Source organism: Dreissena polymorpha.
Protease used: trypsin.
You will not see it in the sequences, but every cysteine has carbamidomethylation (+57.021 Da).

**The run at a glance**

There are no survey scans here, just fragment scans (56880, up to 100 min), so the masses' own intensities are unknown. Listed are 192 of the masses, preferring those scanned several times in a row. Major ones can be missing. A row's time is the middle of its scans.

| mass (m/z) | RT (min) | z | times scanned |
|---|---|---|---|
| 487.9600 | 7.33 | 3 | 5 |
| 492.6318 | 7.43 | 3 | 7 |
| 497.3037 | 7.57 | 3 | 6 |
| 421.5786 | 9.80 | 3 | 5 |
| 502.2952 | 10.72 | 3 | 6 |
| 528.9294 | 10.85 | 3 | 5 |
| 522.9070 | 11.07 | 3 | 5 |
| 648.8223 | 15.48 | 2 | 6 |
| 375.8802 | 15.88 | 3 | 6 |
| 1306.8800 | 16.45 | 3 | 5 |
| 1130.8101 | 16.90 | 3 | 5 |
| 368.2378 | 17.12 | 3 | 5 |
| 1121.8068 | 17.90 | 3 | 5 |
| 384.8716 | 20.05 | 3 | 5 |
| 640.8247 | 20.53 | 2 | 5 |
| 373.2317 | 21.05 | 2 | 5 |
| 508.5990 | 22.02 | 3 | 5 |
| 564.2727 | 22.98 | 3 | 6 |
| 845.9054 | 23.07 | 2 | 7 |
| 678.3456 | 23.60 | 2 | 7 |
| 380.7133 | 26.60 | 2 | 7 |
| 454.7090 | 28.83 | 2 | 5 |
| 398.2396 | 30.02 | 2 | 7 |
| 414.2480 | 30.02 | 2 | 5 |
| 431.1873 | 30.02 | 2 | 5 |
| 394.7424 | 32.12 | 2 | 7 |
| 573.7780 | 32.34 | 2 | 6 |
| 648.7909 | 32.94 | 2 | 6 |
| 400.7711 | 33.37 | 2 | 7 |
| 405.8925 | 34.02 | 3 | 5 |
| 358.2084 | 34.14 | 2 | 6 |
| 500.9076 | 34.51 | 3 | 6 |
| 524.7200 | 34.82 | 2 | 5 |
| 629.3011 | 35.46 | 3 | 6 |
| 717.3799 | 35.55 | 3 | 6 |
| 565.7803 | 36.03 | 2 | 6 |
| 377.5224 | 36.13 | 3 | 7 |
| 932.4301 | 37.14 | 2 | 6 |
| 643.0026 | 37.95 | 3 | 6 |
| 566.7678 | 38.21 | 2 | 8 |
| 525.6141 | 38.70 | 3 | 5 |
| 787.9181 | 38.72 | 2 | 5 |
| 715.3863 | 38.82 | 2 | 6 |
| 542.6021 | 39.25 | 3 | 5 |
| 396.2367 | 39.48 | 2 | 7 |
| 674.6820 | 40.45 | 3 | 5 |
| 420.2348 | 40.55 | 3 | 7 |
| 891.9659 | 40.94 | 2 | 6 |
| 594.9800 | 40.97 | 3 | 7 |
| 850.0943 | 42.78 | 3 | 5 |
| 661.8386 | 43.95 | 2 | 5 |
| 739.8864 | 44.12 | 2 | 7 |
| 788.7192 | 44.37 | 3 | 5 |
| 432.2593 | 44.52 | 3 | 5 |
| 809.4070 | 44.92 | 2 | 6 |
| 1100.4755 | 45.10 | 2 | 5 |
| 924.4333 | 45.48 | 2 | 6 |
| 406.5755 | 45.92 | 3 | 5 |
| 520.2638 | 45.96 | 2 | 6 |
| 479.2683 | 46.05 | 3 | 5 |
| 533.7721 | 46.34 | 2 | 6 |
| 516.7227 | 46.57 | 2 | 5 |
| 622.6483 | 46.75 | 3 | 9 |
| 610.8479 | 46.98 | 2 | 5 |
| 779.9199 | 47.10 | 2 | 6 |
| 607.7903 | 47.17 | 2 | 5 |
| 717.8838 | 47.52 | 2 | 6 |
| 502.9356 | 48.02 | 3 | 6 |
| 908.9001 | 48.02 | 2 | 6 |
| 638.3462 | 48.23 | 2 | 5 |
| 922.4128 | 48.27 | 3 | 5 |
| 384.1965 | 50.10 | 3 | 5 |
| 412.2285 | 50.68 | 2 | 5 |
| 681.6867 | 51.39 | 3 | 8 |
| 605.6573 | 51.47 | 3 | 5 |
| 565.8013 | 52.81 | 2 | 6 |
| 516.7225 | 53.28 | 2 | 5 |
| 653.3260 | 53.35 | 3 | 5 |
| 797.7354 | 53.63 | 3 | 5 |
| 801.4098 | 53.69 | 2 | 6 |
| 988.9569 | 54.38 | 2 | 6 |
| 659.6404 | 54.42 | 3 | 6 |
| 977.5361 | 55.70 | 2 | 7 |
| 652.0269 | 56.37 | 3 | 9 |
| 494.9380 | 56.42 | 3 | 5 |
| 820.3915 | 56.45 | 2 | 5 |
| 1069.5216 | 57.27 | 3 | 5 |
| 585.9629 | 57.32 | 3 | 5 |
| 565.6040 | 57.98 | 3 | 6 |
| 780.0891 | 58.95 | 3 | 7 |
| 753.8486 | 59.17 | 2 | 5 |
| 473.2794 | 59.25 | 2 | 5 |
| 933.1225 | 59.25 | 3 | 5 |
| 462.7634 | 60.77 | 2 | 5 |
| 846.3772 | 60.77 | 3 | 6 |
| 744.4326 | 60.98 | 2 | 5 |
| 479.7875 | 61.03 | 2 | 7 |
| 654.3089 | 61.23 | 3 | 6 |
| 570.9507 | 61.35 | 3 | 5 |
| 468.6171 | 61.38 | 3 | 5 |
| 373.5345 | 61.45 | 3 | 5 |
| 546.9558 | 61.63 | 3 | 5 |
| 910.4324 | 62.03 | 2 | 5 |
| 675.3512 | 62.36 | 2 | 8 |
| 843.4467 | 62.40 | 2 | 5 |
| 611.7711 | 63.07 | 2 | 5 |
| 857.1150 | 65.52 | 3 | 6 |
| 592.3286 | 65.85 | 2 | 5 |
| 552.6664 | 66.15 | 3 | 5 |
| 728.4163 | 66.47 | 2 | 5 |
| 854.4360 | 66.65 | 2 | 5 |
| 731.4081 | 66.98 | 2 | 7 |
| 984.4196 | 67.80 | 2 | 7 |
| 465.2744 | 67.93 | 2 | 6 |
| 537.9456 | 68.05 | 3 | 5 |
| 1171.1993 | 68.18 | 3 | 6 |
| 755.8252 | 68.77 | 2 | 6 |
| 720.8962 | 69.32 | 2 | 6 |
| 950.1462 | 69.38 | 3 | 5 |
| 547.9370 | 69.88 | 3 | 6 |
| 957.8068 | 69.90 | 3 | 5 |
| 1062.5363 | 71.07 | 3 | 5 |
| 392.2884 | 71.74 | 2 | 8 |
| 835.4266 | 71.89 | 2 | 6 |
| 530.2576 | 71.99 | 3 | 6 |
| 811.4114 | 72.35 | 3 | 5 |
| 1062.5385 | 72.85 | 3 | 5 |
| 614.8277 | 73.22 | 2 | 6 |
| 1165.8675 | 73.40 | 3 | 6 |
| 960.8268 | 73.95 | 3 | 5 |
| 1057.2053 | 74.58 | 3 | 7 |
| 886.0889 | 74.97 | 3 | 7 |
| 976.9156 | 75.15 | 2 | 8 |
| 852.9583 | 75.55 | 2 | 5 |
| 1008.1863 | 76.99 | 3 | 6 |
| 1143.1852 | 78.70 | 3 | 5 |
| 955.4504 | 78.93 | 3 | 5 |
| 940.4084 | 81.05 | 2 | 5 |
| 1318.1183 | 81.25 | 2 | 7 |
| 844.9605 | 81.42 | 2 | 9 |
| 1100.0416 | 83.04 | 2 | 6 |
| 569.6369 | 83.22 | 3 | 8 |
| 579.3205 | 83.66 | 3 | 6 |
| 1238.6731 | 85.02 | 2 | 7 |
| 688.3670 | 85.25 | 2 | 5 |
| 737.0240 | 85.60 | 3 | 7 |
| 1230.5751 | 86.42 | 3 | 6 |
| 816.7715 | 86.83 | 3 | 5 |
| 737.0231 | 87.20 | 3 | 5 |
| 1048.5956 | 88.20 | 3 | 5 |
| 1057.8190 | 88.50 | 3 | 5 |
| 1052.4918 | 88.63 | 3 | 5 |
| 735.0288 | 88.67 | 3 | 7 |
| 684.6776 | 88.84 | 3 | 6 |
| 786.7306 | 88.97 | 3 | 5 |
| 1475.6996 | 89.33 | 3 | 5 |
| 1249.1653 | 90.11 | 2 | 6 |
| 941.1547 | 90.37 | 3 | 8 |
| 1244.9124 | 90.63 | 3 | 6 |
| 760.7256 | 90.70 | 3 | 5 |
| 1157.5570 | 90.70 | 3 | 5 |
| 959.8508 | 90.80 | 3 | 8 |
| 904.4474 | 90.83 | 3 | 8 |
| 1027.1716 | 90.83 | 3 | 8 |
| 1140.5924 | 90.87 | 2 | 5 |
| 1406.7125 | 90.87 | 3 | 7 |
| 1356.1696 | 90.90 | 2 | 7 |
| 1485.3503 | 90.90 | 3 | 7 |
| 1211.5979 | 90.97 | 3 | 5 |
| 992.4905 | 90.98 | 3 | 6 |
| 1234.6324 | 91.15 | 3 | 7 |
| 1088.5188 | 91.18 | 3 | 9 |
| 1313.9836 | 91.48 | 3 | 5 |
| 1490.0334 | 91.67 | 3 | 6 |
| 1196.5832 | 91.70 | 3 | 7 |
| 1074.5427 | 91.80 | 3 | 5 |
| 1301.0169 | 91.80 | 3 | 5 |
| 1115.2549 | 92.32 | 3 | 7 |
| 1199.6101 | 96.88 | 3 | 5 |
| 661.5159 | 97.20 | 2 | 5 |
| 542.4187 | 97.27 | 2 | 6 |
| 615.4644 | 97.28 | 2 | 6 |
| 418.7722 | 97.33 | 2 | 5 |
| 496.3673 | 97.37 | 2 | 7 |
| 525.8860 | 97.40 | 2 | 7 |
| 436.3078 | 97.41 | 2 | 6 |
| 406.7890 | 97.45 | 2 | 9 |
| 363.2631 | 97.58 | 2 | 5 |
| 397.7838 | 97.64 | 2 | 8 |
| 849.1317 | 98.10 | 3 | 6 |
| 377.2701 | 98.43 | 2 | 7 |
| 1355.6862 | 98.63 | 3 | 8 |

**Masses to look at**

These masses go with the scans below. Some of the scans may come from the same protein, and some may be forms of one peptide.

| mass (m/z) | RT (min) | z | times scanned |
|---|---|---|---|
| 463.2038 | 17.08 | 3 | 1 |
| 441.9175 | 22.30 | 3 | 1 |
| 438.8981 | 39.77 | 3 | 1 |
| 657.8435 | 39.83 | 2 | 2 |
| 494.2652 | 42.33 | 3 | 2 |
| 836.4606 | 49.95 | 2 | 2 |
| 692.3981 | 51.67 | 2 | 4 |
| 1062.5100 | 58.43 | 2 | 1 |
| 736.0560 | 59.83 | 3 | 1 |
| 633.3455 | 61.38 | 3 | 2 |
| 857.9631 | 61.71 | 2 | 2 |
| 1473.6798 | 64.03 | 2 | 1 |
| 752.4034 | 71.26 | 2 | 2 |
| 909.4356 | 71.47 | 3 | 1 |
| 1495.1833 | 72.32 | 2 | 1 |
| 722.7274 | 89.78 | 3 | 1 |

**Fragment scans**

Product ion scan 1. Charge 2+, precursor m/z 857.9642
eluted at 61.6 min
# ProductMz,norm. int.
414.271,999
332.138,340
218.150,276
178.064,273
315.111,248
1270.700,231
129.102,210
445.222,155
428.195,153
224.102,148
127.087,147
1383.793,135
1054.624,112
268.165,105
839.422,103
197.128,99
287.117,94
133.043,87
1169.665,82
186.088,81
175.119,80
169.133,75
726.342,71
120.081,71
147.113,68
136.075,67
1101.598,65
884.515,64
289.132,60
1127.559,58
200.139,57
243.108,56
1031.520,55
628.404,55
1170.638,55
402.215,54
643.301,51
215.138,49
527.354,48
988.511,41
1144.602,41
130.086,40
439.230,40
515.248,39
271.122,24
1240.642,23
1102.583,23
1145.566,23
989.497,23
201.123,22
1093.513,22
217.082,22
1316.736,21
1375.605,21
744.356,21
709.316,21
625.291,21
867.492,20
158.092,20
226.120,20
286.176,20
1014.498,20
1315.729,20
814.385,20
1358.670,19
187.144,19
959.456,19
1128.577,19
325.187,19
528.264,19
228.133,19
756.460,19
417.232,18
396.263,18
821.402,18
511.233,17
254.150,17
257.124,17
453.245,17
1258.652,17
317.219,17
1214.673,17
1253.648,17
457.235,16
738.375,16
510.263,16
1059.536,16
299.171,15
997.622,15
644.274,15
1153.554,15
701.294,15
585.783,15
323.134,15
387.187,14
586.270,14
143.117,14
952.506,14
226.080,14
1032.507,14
Peak identities:
y1-H2O+ 129.102
y1-NH3+ 130.086
a1+ 133.043
y1+ 147.113
internal PV-CO 169.133
internal IT-CO 187.144
internal PV 197.128
y2-H2O+ 200.139
y2-NH3+ 201.123
internal IT 215.138
internal TD 217.082
y2+ 218.150
internal QQ 257.124
internal PVA 268.165
internal GLQ 299.171
b2-NH3+ 315.111
y3+ 317.219
b2+ 332.138
internal ITDG 387.187
y4-H2O+ 396.263
y4+ 414.271
a3+ 417.232
b3-NH3+ 428.195
b3+ 445.222
y5+ 527.354
b4-H2O+ 528.264
b10-H2O++ 585.783
b10-NH3++ 586.270
y6+ 628.404
b5-NH3+ 644.274
b6-NH3+ 701.294
y7+ 756.460
y8-NH3+ 867.492
y8+ 884.515
b8+ 959.456
y10+ 1054.624
y12+ 1270.700
y13+ 1383.793
Ranked matches:
1. CK(+43.01)ITDGLQQTIPVAK: 85%
Source protein: Uncharacterized protein (DPMN_118122, A0A9D4JN80)

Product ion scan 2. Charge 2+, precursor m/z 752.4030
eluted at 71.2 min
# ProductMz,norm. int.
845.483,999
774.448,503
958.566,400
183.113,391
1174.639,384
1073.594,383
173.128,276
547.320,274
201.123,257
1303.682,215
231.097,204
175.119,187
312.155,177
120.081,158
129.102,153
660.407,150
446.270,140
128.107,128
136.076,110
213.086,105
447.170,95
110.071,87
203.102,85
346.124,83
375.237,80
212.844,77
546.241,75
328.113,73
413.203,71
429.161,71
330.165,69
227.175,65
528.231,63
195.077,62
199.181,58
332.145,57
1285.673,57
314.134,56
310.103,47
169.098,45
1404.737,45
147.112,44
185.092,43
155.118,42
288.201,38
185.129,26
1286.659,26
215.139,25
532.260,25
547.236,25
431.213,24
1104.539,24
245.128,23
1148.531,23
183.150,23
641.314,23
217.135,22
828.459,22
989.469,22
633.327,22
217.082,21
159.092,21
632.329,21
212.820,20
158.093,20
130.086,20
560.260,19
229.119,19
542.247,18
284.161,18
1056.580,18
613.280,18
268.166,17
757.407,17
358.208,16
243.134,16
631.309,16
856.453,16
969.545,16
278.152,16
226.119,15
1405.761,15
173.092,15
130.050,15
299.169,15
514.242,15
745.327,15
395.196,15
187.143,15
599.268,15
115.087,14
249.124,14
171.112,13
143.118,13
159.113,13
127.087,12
Peak identities:
y1-NH3+ 158.093
internal TA 173.092
a2+ 173.128
y1+ 175.119
b2-H2O+ 183.113
internal IA 185.129
internal LT-CO 187.143
b2+ 201.123
internal TE-CO 203.102
internal TE-H2O 213.086
internal LT 215.139
internal TD 217.082
internal DI 229.119
internal TE 231.097
y2+ 288.201
internal IAN 299.169
b3-H2O+ 312.155
internal TET-H2O 314.134
internal ETD-H2O 328.113
b3+ 330.165
internal TET 332.145
internal ETD 346.124
y3-NH3+ 358.208
y3+ 375.237
b4-H2O+ 413.203
b4+ 431.213
y4+ 446.270
internal TETD 447.170
b5-H2O+ 528.231
b5+ 546.241
y5+ 547.320
b6-H2O+ 641.314
y6+ 660.407
y7+ 774.448
y8-NH3+ 828.459
y8+ 845.483
y9+ 958.566
y10+ 1073.594
y11+ 1174.639
y12-H2O+ 1285.673
y12-NH3+ 1286.659
y12+ 1303.682
y13+ 1404.737
Ranked matches:
1. VTETDIANLTASIR: 99%
Source protein: Uncharacterized protein (DPMN_118122, A0A9D4JN80)

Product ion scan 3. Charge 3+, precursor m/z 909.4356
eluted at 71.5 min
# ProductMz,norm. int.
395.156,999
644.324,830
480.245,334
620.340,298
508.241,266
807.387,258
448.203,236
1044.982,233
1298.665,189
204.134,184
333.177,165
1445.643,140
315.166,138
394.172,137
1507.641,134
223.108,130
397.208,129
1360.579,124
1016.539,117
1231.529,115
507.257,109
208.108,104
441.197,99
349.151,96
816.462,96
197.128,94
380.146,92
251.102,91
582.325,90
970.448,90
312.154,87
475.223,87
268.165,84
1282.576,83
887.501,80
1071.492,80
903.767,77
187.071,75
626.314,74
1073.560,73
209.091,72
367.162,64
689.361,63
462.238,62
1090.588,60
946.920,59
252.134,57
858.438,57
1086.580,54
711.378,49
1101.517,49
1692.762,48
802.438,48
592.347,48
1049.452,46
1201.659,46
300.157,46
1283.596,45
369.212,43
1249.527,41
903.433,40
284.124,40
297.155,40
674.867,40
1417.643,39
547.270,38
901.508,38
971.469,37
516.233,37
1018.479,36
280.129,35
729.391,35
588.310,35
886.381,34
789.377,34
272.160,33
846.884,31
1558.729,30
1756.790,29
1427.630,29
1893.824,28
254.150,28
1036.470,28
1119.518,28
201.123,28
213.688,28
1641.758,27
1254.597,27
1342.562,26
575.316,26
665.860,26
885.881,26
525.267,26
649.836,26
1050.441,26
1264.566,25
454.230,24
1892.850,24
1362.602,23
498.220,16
Peak identities:
internal AD 187.071
internal PV 197.128
y2+ 204.134
b2-H2O+ 208.108
b2-NH3+ 209.091
internal PVA 268.165
b3-NH3+ 280.129
internal PAD 284.124
b3+ 297.155
internal ADI 300.157
internal PVD 312.154
y3-H2O+ 315.166
y3+ 333.177
b4-H2O+ 394.172
b4-NH3+ 395.156
internal PADI 397.208
internal PVDE 441.197
y4+ 448.203
internal PVAEG 454.230
internal EGKF 462.238
internal PVDEG 498.220
b5-H2O+ 507.257
b5-NH3+ 508.241
b5+ 525.267
y5+ 547.270
internal PVAEGK 582.325
b6-H2O+ 620.340
y6-H2O+ 626.314
y6+ 644.324
b13-H2O++ 674.867
y7-H2O+ 789.377
y7+ 807.387
b8-H2O+ 816.462
y14++ 846.884
b9-H2O+ 887.501
precursor-H2O+++ 903.433
precursor-NH3+++ 903.767
y16++ 946.920
y8+ 970.448
b10-H2O+ 1016.539
y18-NH3++ 1036.470
y18++ 1044.982
y9+ 1071.492
b11-H2O+ 1073.560
y19++ 1101.517
b12-H2O+ 1201.659
y10+ 1231.529
y11-H2O+ 1342.562
y11+ 1360.579
y12+ 1507.641
y14+ 1692.762
y16+ 1892.850
Ranked matches:
1. QPADIIPVAEGKFECTYYPVDEGK: 99%
Source protein: Uncharacterized protein (DPMN_118122, A0A9D4JN80)

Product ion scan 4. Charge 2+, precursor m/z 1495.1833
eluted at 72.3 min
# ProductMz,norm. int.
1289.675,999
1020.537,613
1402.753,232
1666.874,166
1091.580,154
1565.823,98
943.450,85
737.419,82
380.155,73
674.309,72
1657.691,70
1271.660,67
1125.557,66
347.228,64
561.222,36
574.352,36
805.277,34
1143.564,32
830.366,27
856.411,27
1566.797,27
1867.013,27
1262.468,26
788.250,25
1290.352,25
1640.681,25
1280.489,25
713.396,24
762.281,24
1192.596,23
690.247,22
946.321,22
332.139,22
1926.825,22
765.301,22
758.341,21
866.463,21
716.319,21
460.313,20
Peak identities:
b2+ 332.139
y3+ 347.228
y4+ 460.313
y5+ 574.352
b5+ 690.247
y6+ 737.419
b6-NH3+ 788.250
b6+ 805.277
y7+ 866.463
b8-NH3+ 946.321
y9+ 1020.537
y10+ 1091.580
y12-H2O+ 1271.660
y12+ 1289.675
y13+ 1402.753
y14+ 1565.823
y15+ 1666.874
y17+ 1867.013
Ranked matches:
1. CK(+43.01)DNEDGTCTVTYLPTAPGEYNITVK: 90%
Source protein: Uncharacterized protein (DPMN_118122, A0A9D4JN80)

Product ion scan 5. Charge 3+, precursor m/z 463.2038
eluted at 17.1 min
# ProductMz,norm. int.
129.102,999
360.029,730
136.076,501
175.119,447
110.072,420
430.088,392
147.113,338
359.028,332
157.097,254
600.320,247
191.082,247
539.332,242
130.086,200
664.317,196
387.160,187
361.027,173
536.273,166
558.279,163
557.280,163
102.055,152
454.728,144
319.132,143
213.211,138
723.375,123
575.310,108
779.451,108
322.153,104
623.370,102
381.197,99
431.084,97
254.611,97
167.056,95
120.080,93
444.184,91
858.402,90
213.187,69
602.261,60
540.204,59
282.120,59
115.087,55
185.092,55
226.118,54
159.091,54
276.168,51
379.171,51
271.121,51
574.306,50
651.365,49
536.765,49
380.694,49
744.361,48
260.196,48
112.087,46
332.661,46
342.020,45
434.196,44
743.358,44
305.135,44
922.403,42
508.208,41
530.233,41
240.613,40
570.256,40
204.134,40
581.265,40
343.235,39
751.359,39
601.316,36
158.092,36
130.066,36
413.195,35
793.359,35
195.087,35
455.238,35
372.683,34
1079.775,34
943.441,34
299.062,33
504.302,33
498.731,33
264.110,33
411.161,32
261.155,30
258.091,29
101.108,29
Peak identities:
immonium K 101.108
immonium E 102.055
immonium H 110.072
y1-H2O+ 129.102
y1-NH3+ 130.086
y1+ 147.113
a2+ 157.097
b2+ 185.092
y2+ 260.196
y5++ 332.661
y3-CH4SO+ 343.235
y11+++ 434.196
y8++ 530.233
y5-CH4SO+ 600.320
y10++ 602.261
y5+ 664.317
y6+ 793.359
y7-CH4SO+ 858.402
y7+ 922.403
Ranked matches:
1. SPSGHEEPCM(+15.99)LK: 99%
Source protein: Uncharacterized protein (DPMN_118122, A0A9D4JN80)

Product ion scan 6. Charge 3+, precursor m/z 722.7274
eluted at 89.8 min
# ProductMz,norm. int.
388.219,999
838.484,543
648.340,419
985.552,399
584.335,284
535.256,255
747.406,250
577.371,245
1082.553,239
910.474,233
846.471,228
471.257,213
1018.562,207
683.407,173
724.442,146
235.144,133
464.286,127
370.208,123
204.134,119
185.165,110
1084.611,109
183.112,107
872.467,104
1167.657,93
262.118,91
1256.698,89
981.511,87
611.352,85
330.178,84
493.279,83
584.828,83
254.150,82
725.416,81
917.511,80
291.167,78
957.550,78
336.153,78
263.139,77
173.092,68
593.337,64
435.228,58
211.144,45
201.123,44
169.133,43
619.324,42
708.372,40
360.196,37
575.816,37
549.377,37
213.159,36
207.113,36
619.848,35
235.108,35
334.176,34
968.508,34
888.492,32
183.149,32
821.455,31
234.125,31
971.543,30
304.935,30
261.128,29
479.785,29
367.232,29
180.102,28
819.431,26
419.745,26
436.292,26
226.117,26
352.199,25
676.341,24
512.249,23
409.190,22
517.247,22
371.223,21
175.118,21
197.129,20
Peak identities:
internal PV-CO 169.133
internal TA 173.092
internal VT-H2O 183.112
a2+ 183.149
internal VI-CO 185.165
internal PV 197.129
internal VT 201.123
y2+ 204.134
internal AY-CO 207.113
b2+ 211.144
internal VI 213.159
internal FN-CO 234.125
internal AY 235.108
internal YV-CO 235.144
internal PVG 254.150
internal IM(+15.99) 261.128
internal FN 262.118
internal YV 263.139
y3+ 291.167
internal AYV 334.176
internal TAY 336.153
internal VIM(+15.99) 360.196
b4+ 367.232
y4-H2O+ 370.208
y4+ 388.219
internal FNF 409.190
a5+ 436.292
b5+ 464.286
y5-CH4SO+ 471.257
y5-H2O+ 517.247
y5+ 535.256
a6+ 549.377
b6+ 577.371
internal PVGPIF 611.352
internal PIFNF 619.324
y6+ 648.340
y7-CH4SO+ 683.407
b7+ 724.442
y7+ 747.406
b8-NH3+ 821.455
b8+ 838.484
y8-CH4SO+ 846.471
y8+ 910.474
y9-CH4SO+ 917.511
a9+ 957.550
y9+ 981.511
b9+ 985.552
y10-CH4SO+ 1018.562
y10+ 1082.553
b10+ 1084.611
b11-H2O+ 1167.657
b12+ 1256.698
Ranked matches:
1. IPVGPIFNFVTAYVIM(+15.99)PSGK: 95%
Source protein: Uncharacterized protein (DPMN_118122, A0A9D4JN80)

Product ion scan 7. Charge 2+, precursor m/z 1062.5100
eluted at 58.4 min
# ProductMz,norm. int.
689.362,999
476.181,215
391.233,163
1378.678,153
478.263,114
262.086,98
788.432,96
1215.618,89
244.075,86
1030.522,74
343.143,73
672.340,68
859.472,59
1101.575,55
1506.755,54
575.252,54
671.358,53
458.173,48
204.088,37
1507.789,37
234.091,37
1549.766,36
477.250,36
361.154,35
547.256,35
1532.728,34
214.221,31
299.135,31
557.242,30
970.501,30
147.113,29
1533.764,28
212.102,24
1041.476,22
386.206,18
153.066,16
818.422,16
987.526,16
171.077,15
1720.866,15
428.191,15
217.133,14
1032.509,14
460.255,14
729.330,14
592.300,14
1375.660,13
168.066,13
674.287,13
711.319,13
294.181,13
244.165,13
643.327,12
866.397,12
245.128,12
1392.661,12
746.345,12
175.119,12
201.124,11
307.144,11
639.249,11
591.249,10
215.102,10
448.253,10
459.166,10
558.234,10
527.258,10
Peak identities:
y1+ 147.113
internal TV 201.124
internal PN 212.102
internal VD 215.102
internal PF-CO 217.133
a2+ 234.091
b2-H2O+ 244.075
internal PF 245.128
b2+ 262.086
y2+ 294.181
internal PNS 299.135
b3-H2O+ 343.143
b3+ 361.154
internal DVK(+43.01) 386.206
y3+ 391.233
internal NNQA 428.191
b4-H2O+ 458.173
y4-H2O+ 460.255
b4+ 476.181
y4+ 478.263
a5+ 547.256
b5-H2O+ 557.242
b5+ 575.252
y5+ 592.300
y6-H2O+ 671.358
y6-NH3+ 672.340
y6+ 689.362
b6-NH3+ 729.330
b6+ 746.345
y7+ 788.432
y8+ 859.472
y9-NH3+ 970.501
y9+ 987.526
y10+ 1101.575
y11+ 1215.618
y12+ 1378.678
b13+ 1532.728
y13+ 1549.766
Ranked matches:
1. CTVDVK(+43.01)YNNQAVPNSPFK: 90%
Source protein: Uncharacterized protein (DPMN_118122, A0A9D4JN80)

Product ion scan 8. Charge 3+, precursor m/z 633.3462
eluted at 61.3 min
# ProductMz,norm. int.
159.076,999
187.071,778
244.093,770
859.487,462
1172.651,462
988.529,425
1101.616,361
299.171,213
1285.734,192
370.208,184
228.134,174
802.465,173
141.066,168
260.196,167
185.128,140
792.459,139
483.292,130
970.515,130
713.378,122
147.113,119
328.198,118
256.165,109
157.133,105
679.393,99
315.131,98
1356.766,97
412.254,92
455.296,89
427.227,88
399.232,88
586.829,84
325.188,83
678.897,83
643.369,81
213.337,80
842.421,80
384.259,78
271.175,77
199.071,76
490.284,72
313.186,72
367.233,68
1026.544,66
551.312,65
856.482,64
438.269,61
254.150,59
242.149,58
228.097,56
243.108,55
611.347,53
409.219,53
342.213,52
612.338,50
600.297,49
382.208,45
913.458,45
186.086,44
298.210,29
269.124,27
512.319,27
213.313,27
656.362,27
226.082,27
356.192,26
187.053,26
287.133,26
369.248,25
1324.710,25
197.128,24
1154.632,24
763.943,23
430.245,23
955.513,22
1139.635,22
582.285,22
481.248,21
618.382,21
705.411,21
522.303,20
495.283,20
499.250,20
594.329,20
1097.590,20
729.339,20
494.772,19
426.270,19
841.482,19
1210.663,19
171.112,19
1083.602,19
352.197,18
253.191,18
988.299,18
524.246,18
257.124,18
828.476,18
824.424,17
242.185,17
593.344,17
Peak identities:
y1+ 147.113
internal LA-CO 157.133
a2+ 159.076
internal GL 171.112
internal LA 185.128
internal GAG 186.086
b2+ 187.071
b3-H2O+ 226.082
internal GGL 228.134
internal GLA 242.149
y2-H2O+ 242.185
internal GAGG 243.108
b3+ 244.093
internal ALA 256.165
internal AGAG 257.124
y2+ 260.196
a4+ 287.133
internal LAL 298.210
internal AGGL 299.171
internal PSK 313.186
b4+ 315.131
internal LALA 369.248
internal GPSK 370.208
y8++ 430.245
y4+ 490.284
y9++ 494.772
b7-H2O+ 524.246
y10++ 551.312
y11++ 586.829
y5+ 618.382
y12++ 643.369
internal PSKTEI 656.362
y13++ 678.897
y13++ isotope 679.393
y6+ 705.411
y15++ 763.943
y16++ 792.459
y7+ 802.465
y8-H2O+ 841.482
y18++ 856.482
y8+ 859.487
y9-H2O+ 970.515
y9+ 988.529
y10-H2O+ 1083.602
y10+ 1101.616
y11-H2O+ 1154.632
y11+ 1172.651
y12+ 1285.734
y13+ 1356.766
Ranked matches:
1. DAGAGGLALAIEGPSKTEIK: 99%
Source protein: Uncharacterized protein (DPMN_118122, A0A9D4JN80)

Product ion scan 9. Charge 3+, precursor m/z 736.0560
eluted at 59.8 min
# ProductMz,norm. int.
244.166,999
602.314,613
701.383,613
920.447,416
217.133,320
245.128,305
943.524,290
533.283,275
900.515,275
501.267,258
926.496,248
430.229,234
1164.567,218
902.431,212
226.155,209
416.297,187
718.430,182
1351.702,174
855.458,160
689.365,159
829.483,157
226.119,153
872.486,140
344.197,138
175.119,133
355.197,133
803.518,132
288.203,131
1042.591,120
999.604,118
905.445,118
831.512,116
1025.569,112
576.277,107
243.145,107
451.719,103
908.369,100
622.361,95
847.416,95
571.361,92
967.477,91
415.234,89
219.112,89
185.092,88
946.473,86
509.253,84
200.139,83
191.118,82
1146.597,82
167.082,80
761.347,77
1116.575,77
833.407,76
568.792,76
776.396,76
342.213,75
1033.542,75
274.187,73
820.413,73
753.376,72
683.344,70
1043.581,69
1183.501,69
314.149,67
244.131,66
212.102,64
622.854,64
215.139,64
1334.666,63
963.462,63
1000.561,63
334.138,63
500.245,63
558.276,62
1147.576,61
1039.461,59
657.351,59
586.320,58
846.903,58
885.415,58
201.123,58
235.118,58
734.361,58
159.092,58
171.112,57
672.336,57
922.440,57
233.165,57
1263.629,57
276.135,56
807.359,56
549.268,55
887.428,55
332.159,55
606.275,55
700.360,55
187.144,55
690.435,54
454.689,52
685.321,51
Peak identities:
internal SP-H2O 167.082
internal VA 171.112
internal SP 185.092
a2+ 191.118
internal IS 201.123
internal PF-CO 217.133
b2+ 219.112
y2-H2O+ 226.155
internal KN 243.145
internal DK 244.131
y2+ 244.166
internal PF 245.128
internal SPF-H2O 314.149
internal SPF 332.159
b3+ 334.138
internal VAK(+43.01) 342.213
internal PFV 344.197
y3-H2O+ 355.197
internal PFVA 415.234
y4+ 430.229
b9-H2O++ 451.719
b10-H2O++ 500.245
y5+ 501.267
b10++ 509.253
b5+ 576.277
y11-H2O++ 586.320
y6+ 602.314
b6-NH3+ 672.336
b6+ 689.365
y7+ 701.383
b7+ 776.396
b8+ 833.407
y8-NH3+ 855.458
y8+ 872.486
b9-H2O+ 902.431
b9+ 920.447
y9-NH3+ 926.496
y9+ 943.524
y10-NH3+ 1025.569
y10+ 1042.591
b11+ 1164.567
b12+ 1263.629
b13+ 1334.666
Ranked matches:
1. FADKNISGSPFVAK(+43.01)VTAGEPK: 90%
Source protein: Uncharacterized protein (DPMN_118122, A0A9D4JN80)

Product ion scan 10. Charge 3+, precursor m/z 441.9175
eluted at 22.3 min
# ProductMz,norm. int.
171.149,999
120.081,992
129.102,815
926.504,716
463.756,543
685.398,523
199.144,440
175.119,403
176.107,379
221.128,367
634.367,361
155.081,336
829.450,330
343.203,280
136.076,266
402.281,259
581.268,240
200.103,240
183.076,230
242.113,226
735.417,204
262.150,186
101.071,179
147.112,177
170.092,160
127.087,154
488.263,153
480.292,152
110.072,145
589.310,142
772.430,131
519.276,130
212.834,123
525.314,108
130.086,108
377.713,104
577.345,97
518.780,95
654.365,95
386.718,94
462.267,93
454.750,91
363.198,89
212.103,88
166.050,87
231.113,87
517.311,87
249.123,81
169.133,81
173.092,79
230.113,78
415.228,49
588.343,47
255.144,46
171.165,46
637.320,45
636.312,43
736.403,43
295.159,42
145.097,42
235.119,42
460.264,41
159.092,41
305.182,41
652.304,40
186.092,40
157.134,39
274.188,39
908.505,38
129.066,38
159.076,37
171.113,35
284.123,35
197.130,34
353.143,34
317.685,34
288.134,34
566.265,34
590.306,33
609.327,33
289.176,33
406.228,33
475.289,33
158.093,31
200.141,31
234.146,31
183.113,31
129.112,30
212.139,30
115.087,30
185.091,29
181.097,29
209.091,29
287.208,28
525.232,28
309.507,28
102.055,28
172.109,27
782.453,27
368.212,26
Peak identities:
immonium Q 101.071
immonium R 129.112
y1-NH3+ 158.093
a2+ 171.149
y1+ 175.119
b2+ 199.144
internal PGS 242.113
y2+ 274.188
internal PAD 284.123
y6++ 343.203
y7-H2O++ 377.713
y7++ 386.718
y3+ 402.281
y8-H2O++ 406.228
y8++ 415.228
y9-H2O++ 454.750
y9++ 463.756
y4+ 517.311
y10-H2O++ 518.780
y10-NH3++ 519.276
internal PGSPAD 525.232
y5+ 588.343
y6+ 685.398
b8+ 736.403
y7+ 772.430
y8+ 829.450
y9+ 926.504
Ranked matches:
1. VVAQPGSPADKVR: 99%
Source protein: Uncharacterized protein (DPMN_118122, A0A9D4JN80)

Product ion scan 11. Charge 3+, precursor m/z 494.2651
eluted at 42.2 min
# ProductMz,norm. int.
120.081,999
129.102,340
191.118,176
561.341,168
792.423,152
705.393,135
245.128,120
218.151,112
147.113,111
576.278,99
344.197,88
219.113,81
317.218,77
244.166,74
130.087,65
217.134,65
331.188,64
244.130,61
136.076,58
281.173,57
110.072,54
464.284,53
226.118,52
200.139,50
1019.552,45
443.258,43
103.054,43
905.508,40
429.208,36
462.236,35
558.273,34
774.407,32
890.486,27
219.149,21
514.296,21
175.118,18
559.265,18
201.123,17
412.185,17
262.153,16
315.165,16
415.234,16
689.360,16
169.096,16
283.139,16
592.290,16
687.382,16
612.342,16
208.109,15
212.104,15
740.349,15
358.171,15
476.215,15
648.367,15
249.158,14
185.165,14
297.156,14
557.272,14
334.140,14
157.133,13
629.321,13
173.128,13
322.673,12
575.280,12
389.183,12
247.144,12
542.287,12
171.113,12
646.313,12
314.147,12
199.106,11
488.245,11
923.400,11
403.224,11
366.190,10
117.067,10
Against scan 9, the neutral mass is about 725.37 Da lighter. The peaks in common include scan 9's b2+, b3+, b5+ and b6+. Shifted by that mass: that scan's y8+ to 147.113 (y1+ here), y9+ to 218.151 (y2+ here), y10+ to 317.218 (y3+ here).
Peak identities:
immonium F 120.081
y1-H2O+ 129.102
y1-NH3+ 130.087
y1+ 147.113
internal VA 171.113
a2+ 191.118
y2-H2O+ 200.139
y2-NH3+ 201.123
internal PF-CO 217.134
y2+ 218.151
b2+ 219.113
internal FV-CO 219.149
internal DK 244.130
internal PF 245.128
internal FV 247.144
y5++ 281.173
internal ADK 315.165
y3+ 317.218
b3+ 334.140
y7-H2O++ 344.197
internal DKN 358.171
internal GSPF 389.183
internal PFVA 415.234
internal ADKN 429.208
internal KNIS 443.258
b4+ 462.236
y4+ 464.284
b5-H2O+ 558.273
y5+ 561.341
b5+ 576.278
y6+ 648.367
y7-H2O+ 687.382
b6+ 689.360
y7+ 705.393
y8-H2O+ 774.407
y8+ 792.423
y9+ 905.508
y10+ 1019.552
Ranked matches:
1. FADKNISGSPFVAK: 99%
Source protein: Uncharacterized protein (DPMN_118122, A0A9D4JN80)

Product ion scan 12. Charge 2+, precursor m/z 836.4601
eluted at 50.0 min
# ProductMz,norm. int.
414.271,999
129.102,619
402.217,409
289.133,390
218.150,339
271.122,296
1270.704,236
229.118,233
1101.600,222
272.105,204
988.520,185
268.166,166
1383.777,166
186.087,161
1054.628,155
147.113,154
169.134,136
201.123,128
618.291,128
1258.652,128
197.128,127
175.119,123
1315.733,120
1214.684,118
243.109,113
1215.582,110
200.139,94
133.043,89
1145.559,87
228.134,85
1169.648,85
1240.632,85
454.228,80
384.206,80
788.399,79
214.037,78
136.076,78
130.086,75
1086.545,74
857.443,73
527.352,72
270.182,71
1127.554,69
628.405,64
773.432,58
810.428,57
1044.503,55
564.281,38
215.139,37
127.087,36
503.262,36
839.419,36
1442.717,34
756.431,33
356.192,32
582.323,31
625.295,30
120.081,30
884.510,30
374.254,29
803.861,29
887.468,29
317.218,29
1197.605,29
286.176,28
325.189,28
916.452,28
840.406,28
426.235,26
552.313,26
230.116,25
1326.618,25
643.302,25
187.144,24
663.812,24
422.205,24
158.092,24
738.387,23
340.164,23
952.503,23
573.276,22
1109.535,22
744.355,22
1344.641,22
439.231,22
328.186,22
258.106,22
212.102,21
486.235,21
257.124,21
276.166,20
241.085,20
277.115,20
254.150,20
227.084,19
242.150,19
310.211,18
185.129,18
Against scan 1, this peptide measures about 43.01 Da lighter. The peaks in common include that scan's y3+, y4+, y5+, y6+, y8+, y10+, y12+ and y13+. Moved by the same mass: scan 1's b2+ to 289.133, b3+ to 402.217, b8+ to 916.452.
Peak identities:
y1-H2O+ 129.102
y1-NH3+ 130.086
a1+ 133.043
y1+ 147.113
internal PV-CO 169.134
internal IT-CO 187.144
internal PV 197.128
y2-H2O+ 200.139
y2-NH3+ 201.123
internal QT-H2O 212.102
internal IT 215.139
y2+ 218.150
internal QT 230.116
internal LQ 242.150
internal QQ 257.124
internal PVA 268.166
b2-H2O+ 271.122
b2-NH3+ 272.105
b2+ 289.133
internal IPV 310.211
y3+ 317.218
b3-H2O+ 384.206
b3+ 402.217
y4+ 414.271
b4-NH3+ 486.235
b4+ 503.262
y5+ 527.352
b10-H2O++ 564.281
b10++ 573.276
b5+ 618.291
y6+ 628.405
y14++ 756.431
b7+ 788.399
y8+ 884.510
b8+ 916.452
b9+ 1044.503
y10+ 1054.628
b10-H2O+ 1127.554
b10+ 1145.559
y11+ 1169.648
b11-H2O+ 1240.632
b11+ 1258.652
y12+ 1270.704
y13+ 1383.777
Ranked matches:
1. CKITDGLQQTIPVAK: 99%
Source protein: Uncharacterized protein (DPMN_118122, A0A9D4JN80)

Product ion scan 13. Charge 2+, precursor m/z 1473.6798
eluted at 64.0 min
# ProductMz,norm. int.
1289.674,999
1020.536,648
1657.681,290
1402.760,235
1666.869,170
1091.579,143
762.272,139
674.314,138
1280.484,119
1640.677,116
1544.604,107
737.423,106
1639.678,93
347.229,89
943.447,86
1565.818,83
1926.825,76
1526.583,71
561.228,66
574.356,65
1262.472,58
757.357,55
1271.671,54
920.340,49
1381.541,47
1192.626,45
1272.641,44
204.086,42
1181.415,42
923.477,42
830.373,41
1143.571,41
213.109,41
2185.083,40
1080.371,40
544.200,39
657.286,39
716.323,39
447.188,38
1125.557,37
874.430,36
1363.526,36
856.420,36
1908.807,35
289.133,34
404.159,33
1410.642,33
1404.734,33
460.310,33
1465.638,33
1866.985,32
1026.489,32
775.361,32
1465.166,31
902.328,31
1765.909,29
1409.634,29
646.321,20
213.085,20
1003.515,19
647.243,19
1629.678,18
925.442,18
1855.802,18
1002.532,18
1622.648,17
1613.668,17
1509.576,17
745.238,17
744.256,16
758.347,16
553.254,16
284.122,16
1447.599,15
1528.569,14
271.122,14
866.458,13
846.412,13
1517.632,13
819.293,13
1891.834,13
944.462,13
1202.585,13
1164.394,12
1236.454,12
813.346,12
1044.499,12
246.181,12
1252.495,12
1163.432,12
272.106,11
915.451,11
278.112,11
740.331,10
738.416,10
Relative to scan 4, the neutral mass is about 43.01 Da lighter. Shared peaks include that scan's y7+, y9+, y10+, y12+, y13+, y14+, y15+ and y17+. Shifted by that mass: scan 4's b2+ to 289.133, b5+ to 647.243, b6+ to 762.272.
Peak identities:
y2+ 246.181
b2-H2O+ 271.122
b2-NH3+ 272.106
internal YN 278.112
internal PGE 284.122
b2+ 289.133
y3+ 347.229
b3+ 404.159
internal PGEY 447.188
y4+ 460.310
internal PGEYN 561.228
y5+ 574.356
b5+ 647.243
internal PGEYNI 674.314
y6+ 737.423
b6-H2O+ 744.256
b6-NH3+ 745.238
b6+ 762.272
b7+ 819.293
y7+ 866.458
b8-H2O+ 902.328
b8+ 920.340
y8+ 923.477
y9-H2O+ 1002.532
y9-NH3+ 1003.515
y9+ 1020.536
b9+ 1080.371
y10+ 1091.579
b10-NH3+ 1164.394
b10+ 1181.415
y11+ 1192.626
a11+ 1252.495
b11-H2O+ 1262.472
y12-H2O+ 1271.671
y12-NH3+ 1272.641
b11+ 1280.484
y12+ 1289.674
b12-H2O+ 1363.526
b12+ 1381.541
y13+ 1402.760
precursor-NH3++ 1465.166
b13-H2O+ 1526.583
b13+ 1544.604
y14+ 1565.818
a14+ 1629.678
b14-H2O+ 1639.678
b14-H2O+ isotope 1640.677
b14+ 1657.681
y15+ 1666.869
y17+ 1866.985
b17-H2O+ 1908.807
b17+ 1926.825
y20+ 2185.083
Ranked matches:
1. CKDNEDGTCTVTYLPTAPGEYNITVK: 99%
Source protein: Uncharacterized protein (DPMN_118122, A0A9D4JN80)

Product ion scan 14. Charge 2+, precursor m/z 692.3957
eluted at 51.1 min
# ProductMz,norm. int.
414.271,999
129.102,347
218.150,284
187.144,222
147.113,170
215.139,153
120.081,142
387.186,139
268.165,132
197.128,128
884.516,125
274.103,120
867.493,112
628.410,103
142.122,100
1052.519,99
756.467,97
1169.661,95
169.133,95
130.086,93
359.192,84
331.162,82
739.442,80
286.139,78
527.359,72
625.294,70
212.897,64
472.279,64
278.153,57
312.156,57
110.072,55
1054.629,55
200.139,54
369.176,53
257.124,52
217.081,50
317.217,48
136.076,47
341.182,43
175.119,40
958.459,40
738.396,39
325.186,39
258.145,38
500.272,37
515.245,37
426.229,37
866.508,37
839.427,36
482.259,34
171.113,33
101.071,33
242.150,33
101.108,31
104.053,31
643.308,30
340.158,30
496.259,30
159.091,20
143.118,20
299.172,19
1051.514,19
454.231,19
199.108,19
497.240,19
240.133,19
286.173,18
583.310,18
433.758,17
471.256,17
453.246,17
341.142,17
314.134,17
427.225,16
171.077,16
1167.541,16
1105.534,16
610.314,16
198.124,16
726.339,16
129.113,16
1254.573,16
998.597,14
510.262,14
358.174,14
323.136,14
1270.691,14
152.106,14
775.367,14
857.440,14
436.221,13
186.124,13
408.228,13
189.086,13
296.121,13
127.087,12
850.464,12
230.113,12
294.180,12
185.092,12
Relative to scan 12, the neutral mass is about 288.13 Da lighter. Shared peaks include that scan's y3+, y4+, y5+, y6+, y8+, y10+, y11+ and y12+. Shifted by that mass: that scan's b4+ to 215.139 (b2+ here), b7+ to 500.272 (b5+ here), b10+ to 857.440 (b8+ here).
Peak identities:
immonium Q 101.071
immonium K 101.108
y1-H2O+ 129.102
y1-NH3+ 130.086
internal GL-CO 143.118
y1+ 147.113
internal GL 171.113
a2+ 187.144
internal TD-CO 189.086
b2-H2O+ 197.128
y2-H2O+ 200.139
b2+ 215.139
internal TD 217.081
y2+ 218.150
internal QT 230.113
internal LQ 242.150
internal QQ 257.124
internal PVA 268.165
internal TDG 274.103
internal DGL 286.139
internal GLQ 299.172
b3-H2O+ 312.156
y3+ 317.217
internal QQT 358.174
a4+ 359.192
b4-H2O+ 369.176
b4+ 387.186
y4+ 414.271
y8-H2O++ 433.758
internal LQQT 471.256
a5+ 472.279
b5-H2O+ 482.259
b5+ 500.272
y5+ 527.359
b6-H2O+ 610.314
y6+ 628.410
y7-NH3+ 739.442
y7+ 756.467
b8-H2O+ 839.427
b8+ 857.440
y8-H2O+ 866.508
y8-NH3+ 867.493
y8+ 884.516
y10+ 1054.629
y11+ 1169.661
y12+ 1270.691
Ranked matches:
1. ITDGLQQTIPVAK: 99%
Source protein: Uncharacterized protein (DPMN_118122, A0A9D4JN80)
Likely also present: KSDPSEIEAFMK, 2+, precursor 691.34. Ions: y2+ 278.153, b3+ 331.162, y4+ 496.259, b5+ 515.245, y9+ 1051.514

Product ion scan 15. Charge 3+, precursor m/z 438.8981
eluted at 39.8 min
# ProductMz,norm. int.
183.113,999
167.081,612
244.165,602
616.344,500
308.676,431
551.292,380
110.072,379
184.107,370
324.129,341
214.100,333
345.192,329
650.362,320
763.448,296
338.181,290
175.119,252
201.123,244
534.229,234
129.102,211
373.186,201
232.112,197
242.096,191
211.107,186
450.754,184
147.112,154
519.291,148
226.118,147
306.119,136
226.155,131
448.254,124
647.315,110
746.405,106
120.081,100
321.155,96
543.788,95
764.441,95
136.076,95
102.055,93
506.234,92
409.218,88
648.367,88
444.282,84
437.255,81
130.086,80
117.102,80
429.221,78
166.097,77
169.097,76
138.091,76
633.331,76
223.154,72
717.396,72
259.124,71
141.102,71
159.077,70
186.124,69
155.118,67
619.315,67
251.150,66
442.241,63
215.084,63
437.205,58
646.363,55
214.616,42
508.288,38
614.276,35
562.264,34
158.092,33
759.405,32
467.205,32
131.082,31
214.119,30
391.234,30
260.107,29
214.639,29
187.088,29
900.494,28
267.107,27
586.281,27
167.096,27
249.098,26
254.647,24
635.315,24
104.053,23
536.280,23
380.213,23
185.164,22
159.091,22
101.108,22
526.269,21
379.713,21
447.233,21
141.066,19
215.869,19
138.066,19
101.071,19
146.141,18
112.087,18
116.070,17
Peak identities:
a1+ 102.055
immonium H 110.072
immonium R-NH3 112.087
immonium Y 136.076
y1-NH3+ 158.092
y1+ 175.119
a2+ 201.123
b2-H2O+ 211.107
internal GEH-H2O 306.119
y2-NH3+ 321.155
internal GEH 324.129
y2+ 338.181
y7-NH3++ 442.241
y7++ 450.754
b5-H2O+ 534.229
y9++ 543.788
y4+ 551.292
y5-NH3+ 633.331
b6-H2O+ 647.315
y5+ 650.362
y6+ 763.448
Ranked matches:
1. EVGEHLVNVYR: 99%
Source protein: Uncharacterized protein (DPMN_118122, A0A9D4JN80)
Likely also present: QMPAGFPK, 2+, precursor 438.23. Ions: y1+ 147.112, y2+ 244.165, b2+ 260.107, y3+ 391.234, y4+ 448.254, y5+ 519.291, y6+ 616.344

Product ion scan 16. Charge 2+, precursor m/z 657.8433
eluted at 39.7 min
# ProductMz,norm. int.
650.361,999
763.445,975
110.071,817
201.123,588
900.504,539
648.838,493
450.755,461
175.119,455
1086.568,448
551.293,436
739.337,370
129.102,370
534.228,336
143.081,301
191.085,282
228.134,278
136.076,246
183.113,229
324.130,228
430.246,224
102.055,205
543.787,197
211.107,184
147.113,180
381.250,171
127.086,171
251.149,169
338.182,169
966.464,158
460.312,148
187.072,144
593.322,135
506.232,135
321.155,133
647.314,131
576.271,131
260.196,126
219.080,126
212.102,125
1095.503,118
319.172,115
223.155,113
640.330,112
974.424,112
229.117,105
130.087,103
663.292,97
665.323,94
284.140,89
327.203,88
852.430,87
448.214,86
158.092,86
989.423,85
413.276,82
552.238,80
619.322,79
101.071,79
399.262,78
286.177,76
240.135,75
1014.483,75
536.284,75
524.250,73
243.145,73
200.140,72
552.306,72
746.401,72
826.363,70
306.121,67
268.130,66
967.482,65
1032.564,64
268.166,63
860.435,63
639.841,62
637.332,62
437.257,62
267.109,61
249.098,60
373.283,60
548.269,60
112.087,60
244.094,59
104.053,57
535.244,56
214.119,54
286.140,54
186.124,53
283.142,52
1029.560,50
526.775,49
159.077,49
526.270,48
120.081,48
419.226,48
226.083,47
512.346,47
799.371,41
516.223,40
Same neutral mass as scan 15, in a different charge state and at about the same time. Recurring here: that scan's y1+, y2+, y4+, y5+, y6+, y7++ and y9++.
Peak identities:
a1+ 102.055
immonium H 110.071
immonium R-NH3 112.087
immonium Y 136.076
y1-NH3+ 158.092
internal GE-CO 159.077
y1+ 175.119
internal VN-CO 186.124
internal GE 187.072
a2+ 201.123
b2-H2O+ 211.107
internal VN 214.119
internal HL-CO 223.155
b2+ 229.117
internal EH-H2O 249.098
internal HL 251.149
internal EH 267.109
b3-H2O+ 268.130
b3+ 286.140
internal GEH-H2O 306.121
y2-NH3+ 321.155
internal GEH 324.130
internal LVN 327.203
y2+ 338.182
y7++ 450.755
a5+ 524.250
b5-H2O+ 534.228
y9++ 543.787
y4+ 551.293
b5+ 552.238
y10++ 593.322
a6+ 637.332
b6-H2O+ 647.314
precursor-H2O++ 648.838
y5+ 650.361
b6+ 665.323
y6+ 763.445
y7+ 900.504
y9+ 1086.568
Ranked matches:
1. EVGEHLVNVYR: 99%
Source protein: Uncharacterized protein (DPMN_118122, A0A9D4JN80)

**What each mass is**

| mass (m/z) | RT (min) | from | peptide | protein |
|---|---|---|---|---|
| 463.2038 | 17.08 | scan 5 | SPSGHEEPCM(+15.99)LK | Uncharacterized protein (A0A9D4JN80) |
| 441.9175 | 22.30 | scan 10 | VVAQPGSPADKVR | Uncharacterized protein (A0A9D4JN80) |
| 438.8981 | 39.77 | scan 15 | EVGEHLVNVYR | Uncharacterized protein (A0A9D4JN80) |
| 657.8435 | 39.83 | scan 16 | EVGEHLVNVYR | Uncharacterized protein (A0A9D4JN80) |
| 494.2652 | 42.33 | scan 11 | FADKNISGSPFVAK | Uncharacterized protein (A0A9D4JN80) |
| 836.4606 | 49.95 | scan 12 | CKITDGLQQTIPVAK | Uncharacterized protein (A0A9D4JN80) |
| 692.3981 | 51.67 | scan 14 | ITDGLQQTIPVAK | Uncharacterized protein (A0A9D4JN80) |
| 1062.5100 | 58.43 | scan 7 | CTVDVK(+43.01)YNNQAVPNSPFK | Uncharacterized protein (A0A9D4JN80) |
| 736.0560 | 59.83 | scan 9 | FADKNISGSPFVAK(+43.01)VTAGEPK | Uncharacterized protein (A0A9D4JN80) |
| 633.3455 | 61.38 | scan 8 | DAGAGGLALAIEGPSKTEIK | Uncharacterized protein (A0A9D4JN80) |
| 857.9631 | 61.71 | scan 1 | CK(+43.01)ITDGLQQTIPVAK | Uncharacterized protein (A0A9D4JN80) |
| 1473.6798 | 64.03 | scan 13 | CKDNEDGTCTVTYLPTAPGEYNITVK | Uncharacterized protein (A0A9D4JN80) |
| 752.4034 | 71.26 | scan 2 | VTETDIANLTASIR | Uncharacterized protein (A0A9D4JN80) |
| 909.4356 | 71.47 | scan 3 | QPADIIPVAEGKFECTYYPVDEGK | Uncharacterized protein (A0A9D4JN80) |
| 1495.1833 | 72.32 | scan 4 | CK(+43.01)DNEDGTCTVTYLPTAPGEYNITVK | Uncharacterized protein (A0A9D4JN80) |
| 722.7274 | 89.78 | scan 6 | IPVGPIFNFVTAYVIM(+15.99)PSGK | Uncharacterized protein (A0A9D4JN80) |

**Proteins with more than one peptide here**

- Scans 1, 2, 3, 4, 5, 6, 7, 8, 9, 10, 11, 12, 13, 14, 15 and 16: 13 peptides of Uncharacterized protein (DPMN_118122, A0A9D4JN80). These scans cover residues 2724-2778, 2874-2888, 2990-3009, 3087-3153, 3168-3193 and 3208-3218 of its 3838 residues.